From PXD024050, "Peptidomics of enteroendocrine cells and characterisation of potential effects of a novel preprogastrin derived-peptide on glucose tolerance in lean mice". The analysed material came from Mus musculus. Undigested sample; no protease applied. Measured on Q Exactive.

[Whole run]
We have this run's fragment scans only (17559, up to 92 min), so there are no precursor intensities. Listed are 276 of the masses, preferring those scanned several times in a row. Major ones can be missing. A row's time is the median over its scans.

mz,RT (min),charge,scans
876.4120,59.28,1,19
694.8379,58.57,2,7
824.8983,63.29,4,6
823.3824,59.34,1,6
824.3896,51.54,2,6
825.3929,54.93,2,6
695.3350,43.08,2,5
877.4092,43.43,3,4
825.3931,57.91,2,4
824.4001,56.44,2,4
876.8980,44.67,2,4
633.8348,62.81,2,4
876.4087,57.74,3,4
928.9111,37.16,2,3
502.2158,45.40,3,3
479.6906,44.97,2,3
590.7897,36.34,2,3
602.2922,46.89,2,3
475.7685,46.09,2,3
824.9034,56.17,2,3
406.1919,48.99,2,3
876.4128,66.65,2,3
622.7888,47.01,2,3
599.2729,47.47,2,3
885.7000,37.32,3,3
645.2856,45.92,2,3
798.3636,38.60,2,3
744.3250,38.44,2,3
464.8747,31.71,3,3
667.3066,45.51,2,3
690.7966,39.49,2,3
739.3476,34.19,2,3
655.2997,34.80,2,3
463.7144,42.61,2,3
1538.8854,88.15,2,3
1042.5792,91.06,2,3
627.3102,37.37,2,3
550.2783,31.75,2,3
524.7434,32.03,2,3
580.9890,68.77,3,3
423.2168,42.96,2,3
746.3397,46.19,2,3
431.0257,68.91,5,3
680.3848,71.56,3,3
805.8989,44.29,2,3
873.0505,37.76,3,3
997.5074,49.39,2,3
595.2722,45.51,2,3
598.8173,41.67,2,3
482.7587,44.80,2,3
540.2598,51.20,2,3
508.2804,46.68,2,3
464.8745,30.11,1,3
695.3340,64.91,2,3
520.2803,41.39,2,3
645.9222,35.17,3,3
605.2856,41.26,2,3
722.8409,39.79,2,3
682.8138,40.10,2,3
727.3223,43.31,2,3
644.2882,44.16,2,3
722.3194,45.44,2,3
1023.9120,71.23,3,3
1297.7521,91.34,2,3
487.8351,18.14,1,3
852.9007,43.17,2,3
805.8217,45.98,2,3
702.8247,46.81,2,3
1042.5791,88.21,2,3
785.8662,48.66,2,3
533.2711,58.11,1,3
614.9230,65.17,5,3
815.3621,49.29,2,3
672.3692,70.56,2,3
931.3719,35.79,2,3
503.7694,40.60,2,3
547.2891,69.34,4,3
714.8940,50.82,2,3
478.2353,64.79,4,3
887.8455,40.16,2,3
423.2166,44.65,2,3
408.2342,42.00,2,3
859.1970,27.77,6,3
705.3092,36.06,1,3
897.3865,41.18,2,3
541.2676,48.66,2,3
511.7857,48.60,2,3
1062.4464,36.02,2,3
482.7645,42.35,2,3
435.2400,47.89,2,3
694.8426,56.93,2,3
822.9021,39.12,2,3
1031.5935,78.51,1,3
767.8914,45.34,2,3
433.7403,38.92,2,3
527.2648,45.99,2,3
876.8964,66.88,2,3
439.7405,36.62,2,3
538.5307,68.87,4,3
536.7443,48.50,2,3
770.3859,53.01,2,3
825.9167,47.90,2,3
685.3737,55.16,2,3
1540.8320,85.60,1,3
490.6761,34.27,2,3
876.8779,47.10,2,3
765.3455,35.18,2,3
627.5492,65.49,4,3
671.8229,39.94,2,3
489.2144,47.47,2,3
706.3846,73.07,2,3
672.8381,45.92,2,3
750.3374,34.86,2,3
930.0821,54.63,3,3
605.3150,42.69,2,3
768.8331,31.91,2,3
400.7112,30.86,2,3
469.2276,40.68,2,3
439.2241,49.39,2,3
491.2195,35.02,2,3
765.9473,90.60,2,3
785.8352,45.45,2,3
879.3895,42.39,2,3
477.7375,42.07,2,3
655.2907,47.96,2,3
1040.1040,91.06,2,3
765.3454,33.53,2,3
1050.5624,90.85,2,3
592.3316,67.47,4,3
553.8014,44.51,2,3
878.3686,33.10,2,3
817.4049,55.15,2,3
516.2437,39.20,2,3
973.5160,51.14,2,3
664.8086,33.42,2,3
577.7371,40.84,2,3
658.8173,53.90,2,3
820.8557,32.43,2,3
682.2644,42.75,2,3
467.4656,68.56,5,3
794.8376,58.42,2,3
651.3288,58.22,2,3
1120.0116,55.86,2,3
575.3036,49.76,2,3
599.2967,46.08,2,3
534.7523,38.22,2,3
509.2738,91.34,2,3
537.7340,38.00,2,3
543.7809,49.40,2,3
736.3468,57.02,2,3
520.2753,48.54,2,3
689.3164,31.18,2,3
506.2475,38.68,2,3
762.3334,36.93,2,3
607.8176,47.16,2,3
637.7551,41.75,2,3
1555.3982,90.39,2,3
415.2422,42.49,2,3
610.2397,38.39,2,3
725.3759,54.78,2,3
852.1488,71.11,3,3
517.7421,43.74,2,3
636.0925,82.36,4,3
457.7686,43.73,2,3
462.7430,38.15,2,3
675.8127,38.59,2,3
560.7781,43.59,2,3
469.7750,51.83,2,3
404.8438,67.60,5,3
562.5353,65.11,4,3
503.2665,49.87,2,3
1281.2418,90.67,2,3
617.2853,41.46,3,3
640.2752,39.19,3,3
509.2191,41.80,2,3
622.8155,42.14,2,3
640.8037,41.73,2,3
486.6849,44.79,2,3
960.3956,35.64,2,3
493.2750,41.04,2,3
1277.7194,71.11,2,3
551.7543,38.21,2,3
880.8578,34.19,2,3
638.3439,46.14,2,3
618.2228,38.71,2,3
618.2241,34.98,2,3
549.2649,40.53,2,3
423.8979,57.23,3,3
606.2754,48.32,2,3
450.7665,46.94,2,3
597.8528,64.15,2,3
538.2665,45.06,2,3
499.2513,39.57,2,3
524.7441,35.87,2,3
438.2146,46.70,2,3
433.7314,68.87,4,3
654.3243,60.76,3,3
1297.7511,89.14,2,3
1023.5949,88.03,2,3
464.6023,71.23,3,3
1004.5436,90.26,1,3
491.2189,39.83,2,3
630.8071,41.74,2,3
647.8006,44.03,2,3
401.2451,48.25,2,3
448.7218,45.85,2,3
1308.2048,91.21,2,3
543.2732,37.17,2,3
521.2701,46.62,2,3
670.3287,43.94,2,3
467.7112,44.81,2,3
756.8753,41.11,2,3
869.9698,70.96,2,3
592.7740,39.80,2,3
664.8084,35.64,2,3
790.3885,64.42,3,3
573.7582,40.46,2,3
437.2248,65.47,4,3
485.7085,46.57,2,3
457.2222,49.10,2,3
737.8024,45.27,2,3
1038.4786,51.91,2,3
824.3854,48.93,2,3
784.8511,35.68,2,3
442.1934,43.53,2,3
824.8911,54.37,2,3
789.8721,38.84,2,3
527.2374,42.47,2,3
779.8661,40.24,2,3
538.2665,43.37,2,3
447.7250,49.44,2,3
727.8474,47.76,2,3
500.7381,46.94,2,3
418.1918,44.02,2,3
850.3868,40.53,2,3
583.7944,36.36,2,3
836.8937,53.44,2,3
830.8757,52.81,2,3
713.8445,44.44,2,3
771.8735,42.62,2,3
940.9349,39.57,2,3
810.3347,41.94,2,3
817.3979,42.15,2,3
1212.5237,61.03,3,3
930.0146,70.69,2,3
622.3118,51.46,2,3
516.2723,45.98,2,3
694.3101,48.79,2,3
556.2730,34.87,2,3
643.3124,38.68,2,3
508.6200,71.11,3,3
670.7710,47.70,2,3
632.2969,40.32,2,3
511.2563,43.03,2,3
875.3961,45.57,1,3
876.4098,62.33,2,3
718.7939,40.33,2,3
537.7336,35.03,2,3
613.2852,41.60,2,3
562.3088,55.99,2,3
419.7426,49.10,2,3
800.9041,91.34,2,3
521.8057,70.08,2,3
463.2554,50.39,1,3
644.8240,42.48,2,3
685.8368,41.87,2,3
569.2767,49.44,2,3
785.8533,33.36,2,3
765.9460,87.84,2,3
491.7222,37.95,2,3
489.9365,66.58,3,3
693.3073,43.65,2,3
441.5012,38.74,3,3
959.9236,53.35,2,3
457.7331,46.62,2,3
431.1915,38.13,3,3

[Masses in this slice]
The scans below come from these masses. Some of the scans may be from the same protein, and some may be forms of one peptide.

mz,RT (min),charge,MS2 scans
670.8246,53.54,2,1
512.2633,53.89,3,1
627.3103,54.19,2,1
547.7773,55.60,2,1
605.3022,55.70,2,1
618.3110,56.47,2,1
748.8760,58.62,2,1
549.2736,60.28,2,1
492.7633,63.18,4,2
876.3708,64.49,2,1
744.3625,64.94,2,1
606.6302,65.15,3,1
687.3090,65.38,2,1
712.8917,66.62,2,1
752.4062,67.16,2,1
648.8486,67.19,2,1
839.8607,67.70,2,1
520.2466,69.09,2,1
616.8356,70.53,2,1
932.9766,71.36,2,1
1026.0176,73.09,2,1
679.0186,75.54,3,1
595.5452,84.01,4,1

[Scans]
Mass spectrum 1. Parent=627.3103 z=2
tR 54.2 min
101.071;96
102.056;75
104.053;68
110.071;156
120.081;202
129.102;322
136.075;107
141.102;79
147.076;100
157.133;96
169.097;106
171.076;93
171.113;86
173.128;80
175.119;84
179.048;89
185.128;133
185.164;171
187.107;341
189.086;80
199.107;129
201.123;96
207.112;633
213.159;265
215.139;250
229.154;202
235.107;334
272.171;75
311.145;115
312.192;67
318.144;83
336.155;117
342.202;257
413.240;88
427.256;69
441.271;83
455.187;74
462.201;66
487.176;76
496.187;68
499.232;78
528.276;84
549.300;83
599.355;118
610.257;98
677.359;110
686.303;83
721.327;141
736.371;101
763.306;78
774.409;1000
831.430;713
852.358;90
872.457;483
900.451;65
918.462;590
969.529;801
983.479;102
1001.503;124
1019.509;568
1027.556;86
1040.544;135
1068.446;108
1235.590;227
Leading candidate: SFTSGPGARISSS (confidence 0.98)
Ions assigned:
  549.30 y5+
  677.36 y7+
  774.41 y8+
  831.43 y9+
  918.46 y10+
  1019.51 y11+
  235.11 b2+
  336.16 b3+
  900.45 y10-H2O+
  1001.50 y11-H2O+
  318.14 b3-H2O+
  462.20 b5-H2O+
  207.11 a2+
  120.08 immonium F

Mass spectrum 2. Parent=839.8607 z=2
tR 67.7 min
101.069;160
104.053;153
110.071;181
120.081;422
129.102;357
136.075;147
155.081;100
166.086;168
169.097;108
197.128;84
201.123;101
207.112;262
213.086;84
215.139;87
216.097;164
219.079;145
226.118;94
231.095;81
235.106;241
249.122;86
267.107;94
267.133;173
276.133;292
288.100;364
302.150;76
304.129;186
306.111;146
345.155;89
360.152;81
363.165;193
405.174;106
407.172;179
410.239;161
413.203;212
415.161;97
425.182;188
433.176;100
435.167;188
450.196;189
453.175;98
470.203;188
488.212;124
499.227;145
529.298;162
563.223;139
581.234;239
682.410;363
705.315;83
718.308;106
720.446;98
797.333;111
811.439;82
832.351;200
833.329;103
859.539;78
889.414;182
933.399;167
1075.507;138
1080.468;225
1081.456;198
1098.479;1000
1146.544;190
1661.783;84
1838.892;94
Leading candidate: MSSFQPGFGSAGGSNTF (confidence 0.90)
Ions assigned:
  166.09 y1+
  267.13 y2+
  797.33 y9+
  1098.48 y12+
  219.08 b2+
  306.11 b3+
  453.18 b4+
  581.23 b5+
  249.12 y2-H2O+
  363.17 y3-H2O+
  450.20 y4-H2O+
  1080.47 y12-H2O+
  1081.46 y12-NH3+
  288.10 b3-H2O+
  435.17 b4-H2O+
  563.22 b5-H2O+
  425.18 a4+
  216.10 int(GSA)
  302.15 int(PGF)
  360.15 int(GSNT)
  101.07 immonium Q
  104.05 immonium M
  120.08 immonium F

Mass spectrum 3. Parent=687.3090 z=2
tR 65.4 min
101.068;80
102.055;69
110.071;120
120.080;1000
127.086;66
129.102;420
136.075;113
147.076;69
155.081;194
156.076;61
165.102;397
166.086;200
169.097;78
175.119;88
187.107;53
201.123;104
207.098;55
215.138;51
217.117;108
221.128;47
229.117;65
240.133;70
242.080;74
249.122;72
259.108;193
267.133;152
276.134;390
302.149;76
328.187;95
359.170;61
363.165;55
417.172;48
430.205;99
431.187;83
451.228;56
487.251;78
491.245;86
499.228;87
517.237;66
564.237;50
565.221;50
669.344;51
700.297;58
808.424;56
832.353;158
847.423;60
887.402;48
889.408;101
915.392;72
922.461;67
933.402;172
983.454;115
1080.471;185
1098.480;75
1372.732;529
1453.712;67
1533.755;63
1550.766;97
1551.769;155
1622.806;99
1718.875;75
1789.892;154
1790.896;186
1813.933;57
Against scan 2, the neutral mass is about 305.10 Da lighter. The peaks in common include that scan's y1+, y2+ and y12+. Shifted by that mass: that scan's b5+ to 276.13 (b2+ here).
Leading candidate: FQPGFGSAGGSNTF (confidence 0.90)
Ions assigned:
  166.09 y1+
  267.13 y2+
  1098.48 y12+
  276.13 b2+
  430.21 b4+
  249.12 y2-H2O+
  363.17 y3-H2O+
  564.24 y6-H2O+
  565.22 y6-NH3+
  1080.47 y12-H2O+
  259.11 b2-NH3+
  832.35 b9-NH3+
  302.15 int(PGF)
  359.17 int(PGFG)
  517.24 int(PGFGSA)
  120.08 immonium F

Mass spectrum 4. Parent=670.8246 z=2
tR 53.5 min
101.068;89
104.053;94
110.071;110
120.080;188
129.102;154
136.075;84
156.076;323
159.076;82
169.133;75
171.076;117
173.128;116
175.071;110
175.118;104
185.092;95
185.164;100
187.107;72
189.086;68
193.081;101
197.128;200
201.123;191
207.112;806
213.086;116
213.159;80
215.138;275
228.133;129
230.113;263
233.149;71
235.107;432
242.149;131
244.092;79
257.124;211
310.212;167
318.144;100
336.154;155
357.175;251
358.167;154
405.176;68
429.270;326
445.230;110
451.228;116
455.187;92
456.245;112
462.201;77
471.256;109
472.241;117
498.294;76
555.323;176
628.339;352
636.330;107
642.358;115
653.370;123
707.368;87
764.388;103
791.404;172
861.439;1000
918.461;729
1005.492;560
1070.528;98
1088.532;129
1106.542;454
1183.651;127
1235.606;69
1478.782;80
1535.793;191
Compared with scan 1, this peptide measures about 87.03 Da heavier. Shared peaks include that scan's b2+ and b3+. Shifted by that mass: that scan's y5+ to 636.33 (y6+ here), y7+ to 764.39 (y8+ here), y8+ to 861.44 (y9+ here), y9+ to 918.46 (y10+ here), y10+ to 1005.49 (y11+ here).
Leading candidate: SFTSGPGARISSSS (confidence 0.99)
Ions assigned:
  193.08 y2+
  636.33 y6+
  707.37 y7+
  764.39 y8+
  861.44 y9+
  918.46 y10+
  1005.49 y11+
  1106.54 y12+
  235.11 b2+
  336.15 b3+
  1235.61 b13+
  175.07 y2-H2O+
  1088.53 y12-H2O+
  318.14 b3-H2O+
  405.18 b4-H2O+
  462.20 b5-H2O+
  207.11 a2+
  171.08 int(TS-H2O)
  173.13 int(IS-CO)
  189.09 int(TS)
  201.12 int(IS)
  120.08 immonium F

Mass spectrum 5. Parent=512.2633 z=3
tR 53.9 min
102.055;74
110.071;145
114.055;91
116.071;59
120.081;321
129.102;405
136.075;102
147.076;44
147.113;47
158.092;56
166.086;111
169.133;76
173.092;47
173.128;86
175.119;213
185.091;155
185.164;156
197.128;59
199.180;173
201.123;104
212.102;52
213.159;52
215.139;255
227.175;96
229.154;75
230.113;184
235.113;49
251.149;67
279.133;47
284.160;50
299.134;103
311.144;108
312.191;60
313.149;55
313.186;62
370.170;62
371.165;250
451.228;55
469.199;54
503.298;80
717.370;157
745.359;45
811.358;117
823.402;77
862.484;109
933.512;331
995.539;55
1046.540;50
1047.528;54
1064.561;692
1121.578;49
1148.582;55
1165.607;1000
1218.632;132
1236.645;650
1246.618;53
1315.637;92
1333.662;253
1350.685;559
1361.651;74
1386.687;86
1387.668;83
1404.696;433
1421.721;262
Leading candidate: [+42.0106]-AANATMATSGSARKR (confidence 0.99)
Ions assigned:
  175.12 y1+
  862.48 y8+
  933.51 y9+
  1064.56 y10+
  1165.61 y11+
  1236.65 y12+
  1350.69 y13+
  1421.72 y14+
  114.06 b1+
  185.09 b2+
  299.13 b3+
  370.17 b4+
  158.09 y1-NH3+
  1046.54 y10-H2O+
  1047.53 y10-NH3+
  1148.58 y11-NH3+
  1218.63 y12-H2O+
  1333.66 y13-NH3+
  1404.70 y14-NH3+
  173.09 int(AT)

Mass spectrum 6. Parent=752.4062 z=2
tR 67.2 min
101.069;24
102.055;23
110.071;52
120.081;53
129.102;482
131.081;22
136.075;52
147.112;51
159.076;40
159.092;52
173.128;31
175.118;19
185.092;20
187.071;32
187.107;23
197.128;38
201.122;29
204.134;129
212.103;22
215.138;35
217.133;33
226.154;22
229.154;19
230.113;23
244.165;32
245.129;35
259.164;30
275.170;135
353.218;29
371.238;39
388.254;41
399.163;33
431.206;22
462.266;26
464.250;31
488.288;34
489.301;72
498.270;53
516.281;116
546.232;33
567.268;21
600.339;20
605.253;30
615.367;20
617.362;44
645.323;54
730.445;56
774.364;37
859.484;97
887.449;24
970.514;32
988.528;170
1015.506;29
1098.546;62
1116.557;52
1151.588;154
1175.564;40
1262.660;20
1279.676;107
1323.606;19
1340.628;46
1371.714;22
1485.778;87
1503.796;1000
Leading candidate: [-17.0265]-QIKYEELQTLAGK (confidence 0.99)
Ions assigned:
  147.11 y1+
  204.13 y2+
  275.17 y3+
  388.25 y4+
  489.30 y5+
  617.36 y6+
  730.45 y7+
  859.48 y8+
  988.53 y9+
  1151.59 y10+
  1279.68 y11+
  353.22 b3+
  516.28 b4+
  645.32 b5+
  774.36 b6+
  887.45 b7+
  1015.51 b8+
  1116.56 b9+
  129.10 y1-H2O+
  187.11 y2-NH3+
  600.34 y6-NH3+
  970.51 y9-H2O+
  1262.66 y11-NH3+
  498.27 b4-H2O+
  1098.55 b9-H2O+
  197.13 a2+
  488.29 a4+
  1503.80 precursor+
  101.07 immonium Q
  102.06 immonium E
  136.08 immonium Y

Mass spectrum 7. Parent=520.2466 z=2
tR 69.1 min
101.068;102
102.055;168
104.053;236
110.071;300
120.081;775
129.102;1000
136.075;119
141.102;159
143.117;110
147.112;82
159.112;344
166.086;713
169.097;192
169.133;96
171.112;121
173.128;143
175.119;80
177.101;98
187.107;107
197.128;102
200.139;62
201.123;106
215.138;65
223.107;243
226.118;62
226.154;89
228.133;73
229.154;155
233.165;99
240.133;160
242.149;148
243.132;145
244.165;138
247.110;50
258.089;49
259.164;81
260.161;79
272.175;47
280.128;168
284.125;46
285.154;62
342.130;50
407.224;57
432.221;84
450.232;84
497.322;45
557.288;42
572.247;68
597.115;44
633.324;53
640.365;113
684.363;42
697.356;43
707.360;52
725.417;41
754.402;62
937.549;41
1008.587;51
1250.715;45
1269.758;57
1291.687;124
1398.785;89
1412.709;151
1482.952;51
Leading candidate: GSMGTGVGLGGF (confidence 0.90)
Ions assigned:
  166.09 y1+
  223.11 y2+
  280.13 y3+
  450.23 y5+
  258.09 b3-H2O+
  572.25 b7-H2O+
  228.13 int(GLG)
  285.15 int(GLGG)
  104.05 immonium M
  120.08 immonium F

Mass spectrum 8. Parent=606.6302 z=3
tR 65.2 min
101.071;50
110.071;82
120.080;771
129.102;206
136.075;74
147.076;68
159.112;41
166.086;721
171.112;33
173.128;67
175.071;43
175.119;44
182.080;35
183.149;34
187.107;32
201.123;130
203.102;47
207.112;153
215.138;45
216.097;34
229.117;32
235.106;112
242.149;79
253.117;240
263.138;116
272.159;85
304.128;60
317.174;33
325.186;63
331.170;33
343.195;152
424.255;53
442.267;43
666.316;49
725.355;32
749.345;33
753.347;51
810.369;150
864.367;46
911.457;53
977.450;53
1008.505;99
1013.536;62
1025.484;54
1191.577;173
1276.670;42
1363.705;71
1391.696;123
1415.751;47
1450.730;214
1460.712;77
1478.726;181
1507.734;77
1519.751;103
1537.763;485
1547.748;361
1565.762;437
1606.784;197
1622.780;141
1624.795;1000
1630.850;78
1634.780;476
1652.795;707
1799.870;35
Leading candidate: SSRSFTSGPGARISSSSF (confidence 0.99)
Ions assigned:
  166.09 y1+
  253.12 y2+
  911.46 y9+
  1008.51 y10+
  175.07 b2+
  331.17 b3+
  666.32 b6+
  753.35 b7+
  810.37 b8+
  1191.58 b12+
  1391.70 b14+
  1478.73 b15+
  1565.76 b16+
  1652.80 b17+
  235.11 y2-H2O+
  1460.71 b15-H2O+
  1547.75 b16-H2O+
  1634.78 b17-H2O+
  147.08 a2+
  725.36 a7+
  1363.71 a14+
  1450.73 a15+
  1537.76 a16+
  1624.80 a17+
  173.13 int(IS-CO)
  201.12 int(IS)
  120.08 immonium F

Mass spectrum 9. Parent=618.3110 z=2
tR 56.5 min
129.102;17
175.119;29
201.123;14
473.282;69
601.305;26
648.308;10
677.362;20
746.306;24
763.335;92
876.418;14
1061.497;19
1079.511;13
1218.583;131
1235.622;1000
Leading candidate: RAQYEDIANR (confidence 0.99)
Ions assigned:
  175.12 y1+
  473.28 y4+
  1079.51 y9+
  648.31 b5+
  763.34 b6+
  876.42 b7+
  1061.50 b9+
  746.31 b6-NH3+

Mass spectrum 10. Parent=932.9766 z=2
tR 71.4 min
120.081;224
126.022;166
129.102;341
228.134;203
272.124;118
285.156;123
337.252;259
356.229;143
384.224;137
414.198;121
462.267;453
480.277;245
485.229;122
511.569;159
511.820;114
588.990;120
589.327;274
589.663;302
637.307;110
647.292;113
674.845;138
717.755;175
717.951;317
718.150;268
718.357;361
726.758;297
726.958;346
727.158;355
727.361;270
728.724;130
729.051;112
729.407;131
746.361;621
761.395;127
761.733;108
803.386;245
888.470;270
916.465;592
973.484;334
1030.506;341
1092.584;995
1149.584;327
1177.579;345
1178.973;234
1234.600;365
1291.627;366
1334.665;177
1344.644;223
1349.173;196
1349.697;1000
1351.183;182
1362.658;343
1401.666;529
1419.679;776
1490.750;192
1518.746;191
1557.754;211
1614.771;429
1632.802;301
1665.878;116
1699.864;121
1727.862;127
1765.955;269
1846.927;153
Leading candidate: RGSMGTGVGLGGFGGAGVGGIT (confidence 0.90)
Ions assigned:
  647.29 b7+
  746.36 b8+
  803.39 b9+
  916.47 b10+
  973.48 b11+
  1030.51 b12+
  1177.58 b13+
  1234.60 b14+
  1291.63 b15+
  1362.66 b16+
  1419.68 b17+
  1518.75 b18+
  1632.80 b20+
  637.31 b15-H2O++
  1344.64 b16-H2O+
  1401.67 b17-H2O+
  1557.75 b19-H2O+
  1614.77 b20-H2O+
  1727.86 b21-H2O+
  888.47 a10+
  1149.58 a13+
  1334.67 a16+
  1490.75 a18+
  228.13 int(GLG)
  285.16 int(GLGG)
  120.08 immonium F

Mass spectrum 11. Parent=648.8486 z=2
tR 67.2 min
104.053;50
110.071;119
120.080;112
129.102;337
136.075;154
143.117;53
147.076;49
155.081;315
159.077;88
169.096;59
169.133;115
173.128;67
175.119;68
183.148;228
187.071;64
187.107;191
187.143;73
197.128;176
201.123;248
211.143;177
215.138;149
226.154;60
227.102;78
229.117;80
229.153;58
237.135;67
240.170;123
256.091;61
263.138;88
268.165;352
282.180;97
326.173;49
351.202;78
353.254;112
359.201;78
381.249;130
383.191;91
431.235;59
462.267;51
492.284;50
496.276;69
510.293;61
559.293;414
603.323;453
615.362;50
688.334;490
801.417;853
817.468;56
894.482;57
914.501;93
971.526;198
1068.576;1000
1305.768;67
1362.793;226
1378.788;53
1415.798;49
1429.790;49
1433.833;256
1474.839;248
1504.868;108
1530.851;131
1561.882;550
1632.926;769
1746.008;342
Leading candidate: DLPGIIEGAAQGR (confidence 0.99)
Ions assigned:
  175.12 y1+
  431.24 y4+
  559.29 y6+
  688.33 y7+
  801.42 y8+
  914.50 y9+
  971.53 y10+
  1068.58 y11+
  229.12 b2+
  326.17 b3+
  383.19 b4+
  496.28 b5+
  201.12 a2+
  268.17 int(LPG)
  381.25 int(LPGI)
  510.29 int(PGIIE)

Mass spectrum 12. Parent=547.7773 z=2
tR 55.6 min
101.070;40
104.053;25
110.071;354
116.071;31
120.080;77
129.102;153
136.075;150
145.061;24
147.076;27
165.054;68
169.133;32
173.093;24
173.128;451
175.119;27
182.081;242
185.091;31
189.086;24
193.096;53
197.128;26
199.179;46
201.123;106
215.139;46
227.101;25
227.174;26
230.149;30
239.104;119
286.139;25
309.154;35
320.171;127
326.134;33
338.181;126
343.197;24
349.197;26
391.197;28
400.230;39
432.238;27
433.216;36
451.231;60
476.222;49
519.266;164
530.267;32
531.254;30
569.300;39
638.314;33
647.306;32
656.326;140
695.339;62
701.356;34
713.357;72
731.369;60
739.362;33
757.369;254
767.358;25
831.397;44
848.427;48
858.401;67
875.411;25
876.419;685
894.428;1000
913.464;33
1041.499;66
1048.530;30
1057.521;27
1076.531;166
Leading candidate: SIHTKTTSGY (confidence 0.99)
Ions assigned:
  182.08 y1+
  239.10 y2+
  326.13 y3+
  656.33 y6+
  757.37 y7+
  894.43 y8+
  201.12 b2+
  338.18 b3+
  913.46 b9+
  638.31 y6-H2O+
  739.36 y7-H2O+
  876.42 y8-H2O+
  320.17 b3-H2O+
  173.13 a2+
  145.06 int(SG)
  189.09 int(TS)
  230.15 int(TK)
  110.07 immonium H
  136.08 immonium Y

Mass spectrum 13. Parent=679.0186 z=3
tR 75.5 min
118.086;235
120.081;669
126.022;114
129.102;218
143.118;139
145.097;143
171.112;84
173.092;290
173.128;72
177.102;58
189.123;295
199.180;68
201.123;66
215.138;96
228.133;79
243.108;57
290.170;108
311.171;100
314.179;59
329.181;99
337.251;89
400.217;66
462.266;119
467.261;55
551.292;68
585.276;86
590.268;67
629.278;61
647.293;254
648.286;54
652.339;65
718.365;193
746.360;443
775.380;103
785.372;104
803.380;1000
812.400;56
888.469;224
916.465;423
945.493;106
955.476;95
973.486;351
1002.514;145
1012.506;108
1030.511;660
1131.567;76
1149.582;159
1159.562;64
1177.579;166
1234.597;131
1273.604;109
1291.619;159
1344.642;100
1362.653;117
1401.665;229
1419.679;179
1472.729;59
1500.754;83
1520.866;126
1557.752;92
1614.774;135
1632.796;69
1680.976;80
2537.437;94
Relative to scan 10, this peptide measures about 170.10 Da heavier. Shared peaks include scan 10's b11+, b12+, b13+, b14+, b15+, b16+, b17+ and b20+.
Leading candidate: RGSMGTGVGLGGFGGAGVGGITAV (confidence 0.99)
Ions assigned:
  118.09 y1+
  189.12 y2+
  290.17 y3+
  590.27 b6+
  647.29 b7+
  746.36 b8+
  803.38 b9+
  916.47 b10+
  973.49 b11+
  1030.51 b12+
  1177.58 b13+
  1234.60 b14+
  1291.62 b15+
  1362.65 b16+
  1419.68 b17+
  1632.80 b20+
  171.11 y2-H2O+
  629.28 b7-H2O+
  785.37 b9-H2O+
  955.48 b11-H2O+
  1012.51 b12-H2O+
  1159.56 b13-H2O+
  1273.60 b15-H2O+
  1344.64 b16-H2O+
  1401.67 b17-H2O+
  1557.75 b19-H2O+
  1614.77 b20-H2O+
  718.37 a8+
  888.47 a10+
  945.49 a11+
  1002.51 a12+
  1149.58 a13+
  145.10 int(TA-CO)
  173.09 int(TA)
  215.14 int(IT)
  228.13 int(GLG)
  243.11 int(GGAG)
  329.18 int(GGIT)
  120.08 immonium F

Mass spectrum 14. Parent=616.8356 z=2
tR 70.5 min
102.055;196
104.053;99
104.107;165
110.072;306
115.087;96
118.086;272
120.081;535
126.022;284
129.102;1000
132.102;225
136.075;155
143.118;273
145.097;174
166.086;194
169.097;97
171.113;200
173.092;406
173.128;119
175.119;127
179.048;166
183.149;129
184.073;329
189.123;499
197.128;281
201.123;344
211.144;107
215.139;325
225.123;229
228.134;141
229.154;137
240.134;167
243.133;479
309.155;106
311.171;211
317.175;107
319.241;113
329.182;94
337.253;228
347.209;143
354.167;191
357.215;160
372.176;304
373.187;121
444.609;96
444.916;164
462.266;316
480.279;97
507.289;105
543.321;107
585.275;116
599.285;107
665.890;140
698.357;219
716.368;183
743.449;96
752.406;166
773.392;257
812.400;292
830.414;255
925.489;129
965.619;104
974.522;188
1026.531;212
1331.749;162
Relative to scan 13, this peptide measures about 802.38 Da lighter. Recurring here: that scan's y1+ and y2+. Moved by the same mass: scan 13's b11+ to 171.11 (b2+ here), b12+ to 228.13 (b3+ here), b20+ to 830.41 (b11+ here).
Leading candidate: LGGFGGAGVGGITAV (confidence 0.99)
Ions assigned:
  118.09 y1+
  189.12 y2+
  171.11 b2+
  228.13 b3+
  716.37 b9+
  773.39 b10+
  830.41 b11+
  698.36 b9-H2O+
  812.40 b11-H2O+
  925.49 b12-H2O+
  1026.53 b13-H2O+
  143.12 a2+
  329.18 int(GGIT)
  120.08 immonium F

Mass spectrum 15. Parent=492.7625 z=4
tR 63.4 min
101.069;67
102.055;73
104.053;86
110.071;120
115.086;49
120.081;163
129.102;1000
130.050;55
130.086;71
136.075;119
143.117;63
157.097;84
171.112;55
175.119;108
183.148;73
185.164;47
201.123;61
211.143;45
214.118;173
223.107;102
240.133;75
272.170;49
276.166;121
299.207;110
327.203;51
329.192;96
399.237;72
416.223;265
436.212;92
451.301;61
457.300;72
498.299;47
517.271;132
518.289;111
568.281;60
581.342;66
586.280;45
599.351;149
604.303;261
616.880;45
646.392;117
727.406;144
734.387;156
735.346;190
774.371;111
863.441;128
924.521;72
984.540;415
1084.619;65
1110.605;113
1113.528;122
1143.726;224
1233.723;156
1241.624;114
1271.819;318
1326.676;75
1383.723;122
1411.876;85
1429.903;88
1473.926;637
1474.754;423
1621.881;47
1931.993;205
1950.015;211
Leading candidate: [+42.0106]-SIRVTQKSYKMSTSGPR (confidence 0.99)
Ions assigned:
  175.12 y1+
  272.17 y2+
  329.19 y3+
  416.22 y4+
  517.27 y5+
  604.30 y6+
  735.35 y7+
  863.44 y8+
  1113.53 y10+
  1241.62 y11+
  130.05 b1+
  399.24 b3+
  498.30 b4+
  599.35 b5+
  727.41 b6+
  581.34 b5-H2O+
  924.52 b8-H2O+
  102.06 a1+
  101.07 immonium Q
  104.05 immonium M
  136.08 immonium Y

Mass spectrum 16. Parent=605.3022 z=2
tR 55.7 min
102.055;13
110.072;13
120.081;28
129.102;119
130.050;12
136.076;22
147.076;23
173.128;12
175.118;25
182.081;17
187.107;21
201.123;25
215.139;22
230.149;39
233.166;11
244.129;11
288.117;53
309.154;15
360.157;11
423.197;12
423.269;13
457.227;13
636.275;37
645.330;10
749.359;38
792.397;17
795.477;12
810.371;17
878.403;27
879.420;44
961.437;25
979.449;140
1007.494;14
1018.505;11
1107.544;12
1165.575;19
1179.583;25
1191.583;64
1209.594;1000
Leading candidate: SSRSFTSGPGAR (confidence 0.90)
Ions assigned:
  175.12 y1+
  645.33 y7+
  792.40 y8+
  879.42 y9+
  810.37 b8+
  1018.51 y10-NH3+
  147.08 a2+
  1209.59 precursor+
  120.08 immonium F

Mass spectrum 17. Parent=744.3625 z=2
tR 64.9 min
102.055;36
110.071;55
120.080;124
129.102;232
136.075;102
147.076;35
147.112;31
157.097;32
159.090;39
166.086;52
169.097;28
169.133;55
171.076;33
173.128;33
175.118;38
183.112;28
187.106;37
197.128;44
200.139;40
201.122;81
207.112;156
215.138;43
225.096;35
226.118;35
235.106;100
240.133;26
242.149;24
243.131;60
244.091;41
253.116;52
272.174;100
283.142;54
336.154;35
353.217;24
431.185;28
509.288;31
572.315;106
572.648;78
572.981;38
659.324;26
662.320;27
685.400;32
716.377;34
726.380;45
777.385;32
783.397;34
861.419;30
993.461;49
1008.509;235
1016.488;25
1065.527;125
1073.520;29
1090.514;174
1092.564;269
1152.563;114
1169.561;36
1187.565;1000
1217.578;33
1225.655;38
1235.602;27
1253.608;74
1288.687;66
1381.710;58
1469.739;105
Compared with scan 4, this peptide measures about 147.08 Da heavier. The peaks in common include scan 4's b2+, b3+ and b13+. Moved by the same mass: scan 4's y6+ to 783.40 (y7+ here), y9+ to 1008.51 (y10+ here), y10+ to 1065.53 (y11+ here), y11+ to 1152.56 (y12+ here), y12+ to 1253.61 (y13+ here).
Leading candidate: SFTSGPGARISSSSF (confidence 0.99)
Ions assigned:
  166.09 y1+
  253.12 y2+
  783.40 y7+
  1008.51 y10+
  1065.53 y11+
  1152.56 y12+
  1253.61 y13+
  235.11 b2+
  336.15 b3+
  861.42 b9+
  1235.60 b13+
  1217.58 b13-H2O+
  207.11 a2+
  226.12 int(PGA)
  120.08 immonium F

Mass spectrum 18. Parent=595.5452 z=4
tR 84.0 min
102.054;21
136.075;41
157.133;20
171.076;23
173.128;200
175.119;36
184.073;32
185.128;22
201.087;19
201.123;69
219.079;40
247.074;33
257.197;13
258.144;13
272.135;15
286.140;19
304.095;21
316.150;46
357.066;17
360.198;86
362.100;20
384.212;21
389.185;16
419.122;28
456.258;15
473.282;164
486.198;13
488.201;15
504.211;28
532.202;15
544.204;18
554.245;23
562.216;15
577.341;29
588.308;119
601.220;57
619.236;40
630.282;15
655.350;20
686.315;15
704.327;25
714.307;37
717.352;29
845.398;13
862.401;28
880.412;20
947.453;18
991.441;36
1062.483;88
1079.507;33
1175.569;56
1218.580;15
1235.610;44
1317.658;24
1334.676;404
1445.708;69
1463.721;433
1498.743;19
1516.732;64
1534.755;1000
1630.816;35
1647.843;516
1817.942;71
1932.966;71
Against scan 9, this peptide measures about 1143.54 Da heavier. The peaks in common include scan 9's y1+, y4+ and y9+.
Leading candidate: SLDMDGIIAEVRAQYEDIANR (confidence 0.99)
Ions assigned:
  175.12 y1+
  360.20 y3+
  473.28 y4+
  588.31 y5+
  717.35 y6+
  880.41 y7+
  1079.51 y9+
  1235.61 y10+
  1334.68 y11+
  1463.72 y12+
  1534.76 y13+
  1647.84 y14+
  1817.94 y16+
  1932.97 y17+
  201.12 b2+
  316.15 b3+
  562.22 b5+
  619.24 b6+
  845.40 b8+
  272.14 y2-NH3+
  456.26 y4-NH3+
  862.40 y7-H2O+
  991.44 y8-NH3+
  1062.48 y9-NH3+
  1218.58 y10-NH3+
  1317.66 y11-NH3+
  1445.71 y12-H2O+
  1516.73 y13-H2O+
  1630.82 y14-NH3+
  544.20 b5-H2O+
  601.22 b6-H2O+
  714.31 b7-H2O+
  173.13 a2+
  157.13 int(IA-CO)
  185.13 int(IA)
  201.09 int(AE)
  219.08 int(DM-CO)
  247.07 int(DM)
  286.14 int(DGI)
  304.10 int(MDG)
  362.10 int(DMD)
  419.12 int(DMDG)
  102.05 immonium E
  136.08 immonium Y

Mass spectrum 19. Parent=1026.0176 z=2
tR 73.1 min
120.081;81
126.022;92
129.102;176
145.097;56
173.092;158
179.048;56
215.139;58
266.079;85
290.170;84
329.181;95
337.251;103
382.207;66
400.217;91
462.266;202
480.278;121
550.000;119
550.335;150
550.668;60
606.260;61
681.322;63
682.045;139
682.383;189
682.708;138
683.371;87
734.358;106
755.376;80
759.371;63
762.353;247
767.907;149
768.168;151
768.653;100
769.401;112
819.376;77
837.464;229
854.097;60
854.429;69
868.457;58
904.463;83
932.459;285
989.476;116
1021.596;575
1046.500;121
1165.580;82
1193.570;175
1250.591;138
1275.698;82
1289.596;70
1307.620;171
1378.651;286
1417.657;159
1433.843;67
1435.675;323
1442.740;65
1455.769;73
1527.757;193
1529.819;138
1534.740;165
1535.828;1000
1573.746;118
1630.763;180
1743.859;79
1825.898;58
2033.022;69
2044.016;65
Compared with scan 13, this peptide measures about 15.99 Da heavier. Shared peaks include that scan's y3+. Shifted by that mass: scan 13's b6+ to 606.26, b8+ to 762.35, b9+ to 819.38, b10+ to 932.46, b11+ to 989.48.
Leading candidate: RGSM[+15.9949]GTGVGLGGFGGAGVGGITAV (confidence 0.99)
Ions assigned:
  290.17 y3+
  606.26 b6+
  762.35 b8+
  819.38 b9+
  932.46 b10+
  989.48 b11+
  1046.50 b12+
  1193.57 b13+
  1250.59 b14+
  1307.62 b15+
  1378.65 b16+
  1435.68 b17+
  1534.74 b18+
  755.38 b9-CH4SO+
  868.46 b10-CH4SO+
  1289.60 b15-H2O+
  681.32 b16-NH3++
  1417.66 b17-H2O+
  1527.76 b19-CH4SO+
  1573.75 b19-H2O+
  1630.76 b20-H2O+
  1743.86 b21-H2O+
  734.36 a8+
  904.46 a10+
  1165.58 a13+
  329.18 int(GGIT)
  120.08 immonium F

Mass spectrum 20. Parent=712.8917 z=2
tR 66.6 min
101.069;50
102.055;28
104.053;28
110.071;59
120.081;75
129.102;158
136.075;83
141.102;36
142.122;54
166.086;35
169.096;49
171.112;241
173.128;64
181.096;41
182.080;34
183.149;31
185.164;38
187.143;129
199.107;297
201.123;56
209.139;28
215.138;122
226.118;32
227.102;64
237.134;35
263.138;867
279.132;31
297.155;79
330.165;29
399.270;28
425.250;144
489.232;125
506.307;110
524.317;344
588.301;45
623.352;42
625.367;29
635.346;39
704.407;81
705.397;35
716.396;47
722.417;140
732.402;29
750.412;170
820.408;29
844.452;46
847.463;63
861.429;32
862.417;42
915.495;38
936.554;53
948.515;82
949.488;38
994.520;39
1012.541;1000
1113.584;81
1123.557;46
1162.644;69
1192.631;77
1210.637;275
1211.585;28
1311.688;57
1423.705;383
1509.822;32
Leading candidate: ITPTPAQKVPEPF (confidence 0.99)
Ions assigned:
  166.09 y1+
  263.14 y2+
  489.23 y4+
  588.30 y5+
  716.40 y6+
  844.45 y7+
  915.50 y8+
  1012.54 y9+
  1113.58 y10+
  1210.64 y11+
  1311.69 y12+
  215.14 b2+
  936.55 b9+
  1162.64 b11+
  1192.63 y11-H2O+
  187.14 a2+
  141.10 int(PA-CO)
  169.10 int(PA)
  171.11 int(TP-CO)
  181.10 int(TP-H2O)
  199.11 int(TP)
  227.10 int(PE)
  297.16 int(PAQ)
  425.25 int(PAQK)
  524.32 int(PAQKV)
  623.35 int(PTPAQK)
  101.07 immonium Q
  102.06 immonium E
  120.08 immonium F

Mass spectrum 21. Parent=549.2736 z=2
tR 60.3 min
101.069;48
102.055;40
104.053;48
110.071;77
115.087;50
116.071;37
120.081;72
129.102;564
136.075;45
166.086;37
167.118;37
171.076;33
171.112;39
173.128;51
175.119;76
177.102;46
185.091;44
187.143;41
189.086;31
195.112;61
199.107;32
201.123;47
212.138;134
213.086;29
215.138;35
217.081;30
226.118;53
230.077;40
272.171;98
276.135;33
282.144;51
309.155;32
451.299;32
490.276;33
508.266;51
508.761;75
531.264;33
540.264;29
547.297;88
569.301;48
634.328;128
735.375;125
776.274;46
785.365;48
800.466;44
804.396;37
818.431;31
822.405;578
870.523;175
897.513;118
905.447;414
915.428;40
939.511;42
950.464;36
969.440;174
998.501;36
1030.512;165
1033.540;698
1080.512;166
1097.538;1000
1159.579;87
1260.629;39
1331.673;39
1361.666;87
Leading candidate: KM[+15.9949]STSGPRAF (confidence 0.99)
Ions assigned:
  166.09 y1+
  490.28 y4+
  547.30 y5+
  634.33 y6+
  735.38 y7+
  822.41 y8+
  969.44 y9+
  276.14 b2+
  309.16 y6-NH3++
  804.40 y8-H2O+
  905.45 y9-CH4SO+
  212.14 b2-CH4SO+
  915.43 b9-NH3+
  540.26 precursor-H2O++
  1097.54 precursor+
  104.05 immonium M
  120.08 immonium F

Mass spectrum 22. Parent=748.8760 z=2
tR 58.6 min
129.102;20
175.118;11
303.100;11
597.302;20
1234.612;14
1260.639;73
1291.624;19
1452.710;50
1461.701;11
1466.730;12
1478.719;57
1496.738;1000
Leading candidate: TSGPGARISSSSFSR (confidence 0.60); anything else (confidence 0.40)
Ions assigned:
  175.12 y1+
  1234.61 y12-NH3+
  1291.62 y13-NH3+
  1496.74 precursor+

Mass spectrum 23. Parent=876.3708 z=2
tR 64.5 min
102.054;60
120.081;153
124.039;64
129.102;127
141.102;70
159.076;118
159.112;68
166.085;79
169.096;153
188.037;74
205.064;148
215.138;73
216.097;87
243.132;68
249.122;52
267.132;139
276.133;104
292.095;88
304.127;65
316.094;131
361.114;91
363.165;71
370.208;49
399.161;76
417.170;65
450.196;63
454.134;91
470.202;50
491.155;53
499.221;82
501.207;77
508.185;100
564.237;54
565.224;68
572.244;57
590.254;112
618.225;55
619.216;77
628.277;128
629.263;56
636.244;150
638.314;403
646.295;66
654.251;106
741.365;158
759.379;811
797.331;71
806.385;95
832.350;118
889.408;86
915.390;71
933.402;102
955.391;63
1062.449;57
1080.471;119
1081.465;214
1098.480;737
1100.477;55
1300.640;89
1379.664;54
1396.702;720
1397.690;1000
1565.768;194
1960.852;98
Relative to scan 2, this peptide measures about 73.02 Da heavier. Shared peaks include that scan's y1+, y2+, y9+ and y12+. Moved by the same mass: that scan's b2+ to 292.10 (b3+ here), b5+ to 654.25 (b6+ here).
Leading candidate: GM[+15.9949]SSFQPGFGSAGGSNTF (confidence 0.90)
Ions assigned:
  166.09 y1+
  267.13 y2+
  797.33 y9+
  1098.48 y12+
  205.06 b2+
  292.10 b3+
  654.25 b6+
  955.39 b9+
  249.12 y2-H2O+
  363.17 y3-H2O+
  450.20 y4-H2O+
  564.24 y6-H2O+
  565.22 y6-NH3+
  1080.47 y12-H2O+
  361.11 b4-H2O+
  508.19 b5-H2O+
  590.25 b6-CH4SO+
  636.24 b6-H2O+
  216.10 int(GSA)
  120.08 immonium F

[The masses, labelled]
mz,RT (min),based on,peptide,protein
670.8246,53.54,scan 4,SFTSGPGARISSSS,Krt8 (or a close relative)
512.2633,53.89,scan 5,[+42.0106]-AANATMATSGSARKR,Eif4a3
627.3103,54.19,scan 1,SFTSGPGARISSS,Krt8 (or a close relative)
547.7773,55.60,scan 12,SIHTKTTSGY,Krt8 (or a close relative)
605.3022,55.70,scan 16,SSRSFTSGPGAR,Krt8 (or a close relative)
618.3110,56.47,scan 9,RAQYEDIANR,Krt8 (or a close relative)
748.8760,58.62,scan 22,TSGPGARISSSSFSR (uncertain),"Krt8 (or a close relative), if the peptide is right"
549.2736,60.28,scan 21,KM[+15.9949]STSGPRAF,Krt8 (or a close relative)
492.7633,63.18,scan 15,[+42.0106]-SIRVTQKSYKMSTSGPR,Krt8 (or a close relative)
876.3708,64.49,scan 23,GM[+15.9949]SSFQPGFGSAGGSNTF,Krt8 (or a close relative)
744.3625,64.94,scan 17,SFTSGPGARISSSSF,Krt8 (or a close relative)
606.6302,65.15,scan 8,SSRSFTSGPGARISSSSF,Krt8 (or a close relative)
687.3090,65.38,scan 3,FQPGFGSAGGSNTF,Krt8 (or a close relative)
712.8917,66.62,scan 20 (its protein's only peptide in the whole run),ITPTPAQKVPEPF,Ppp1r12c (rests on one peptide)
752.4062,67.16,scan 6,[-17.0265]-QIKYEELQTLAGK,Krt8 (or a close relative)
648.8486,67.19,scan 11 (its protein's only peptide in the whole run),DLPGIIEGAAQGR,Drg2 (rests on one peptide)
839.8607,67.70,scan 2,MSSFQPGFGSAGGSNTF,Krt8 (or a close relative)
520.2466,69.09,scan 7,GSMGTGVGLGGF,Krt8 (or a close relative)
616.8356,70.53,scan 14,LGGFGGAGVGGITAV,Krt8 (or a close relative)
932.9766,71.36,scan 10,RGSMGTGVGLGGFGGAGVGGIT,Krt8 (or a close relative)
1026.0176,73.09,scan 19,RGSM[+15.9949]GTGVGLGGFGGAGVGGITAV,Krt8 (or a close relative)
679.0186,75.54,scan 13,RGSMGTGVGLGGFGGAGVGGITAV,Krt8 (or a close relative)
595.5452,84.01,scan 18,SLDMDGIIAEVRAQYEDIANR,Krt8 (or a close relative)

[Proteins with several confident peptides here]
- Scans 1, 2, 3, 4, 6, 7, 8, 9, 10, 12, 13, 14, 15, 16, 17, 18, 19, 21 and 23: 18 peptides of Keratin, type II cytoskeletal 8 (Krt8, P11679). These scans cover residues 2-38, 49-72, 259-279, 289-301, 416-425 and 444-461 of its 490 residues. Scan 22 may belong here too.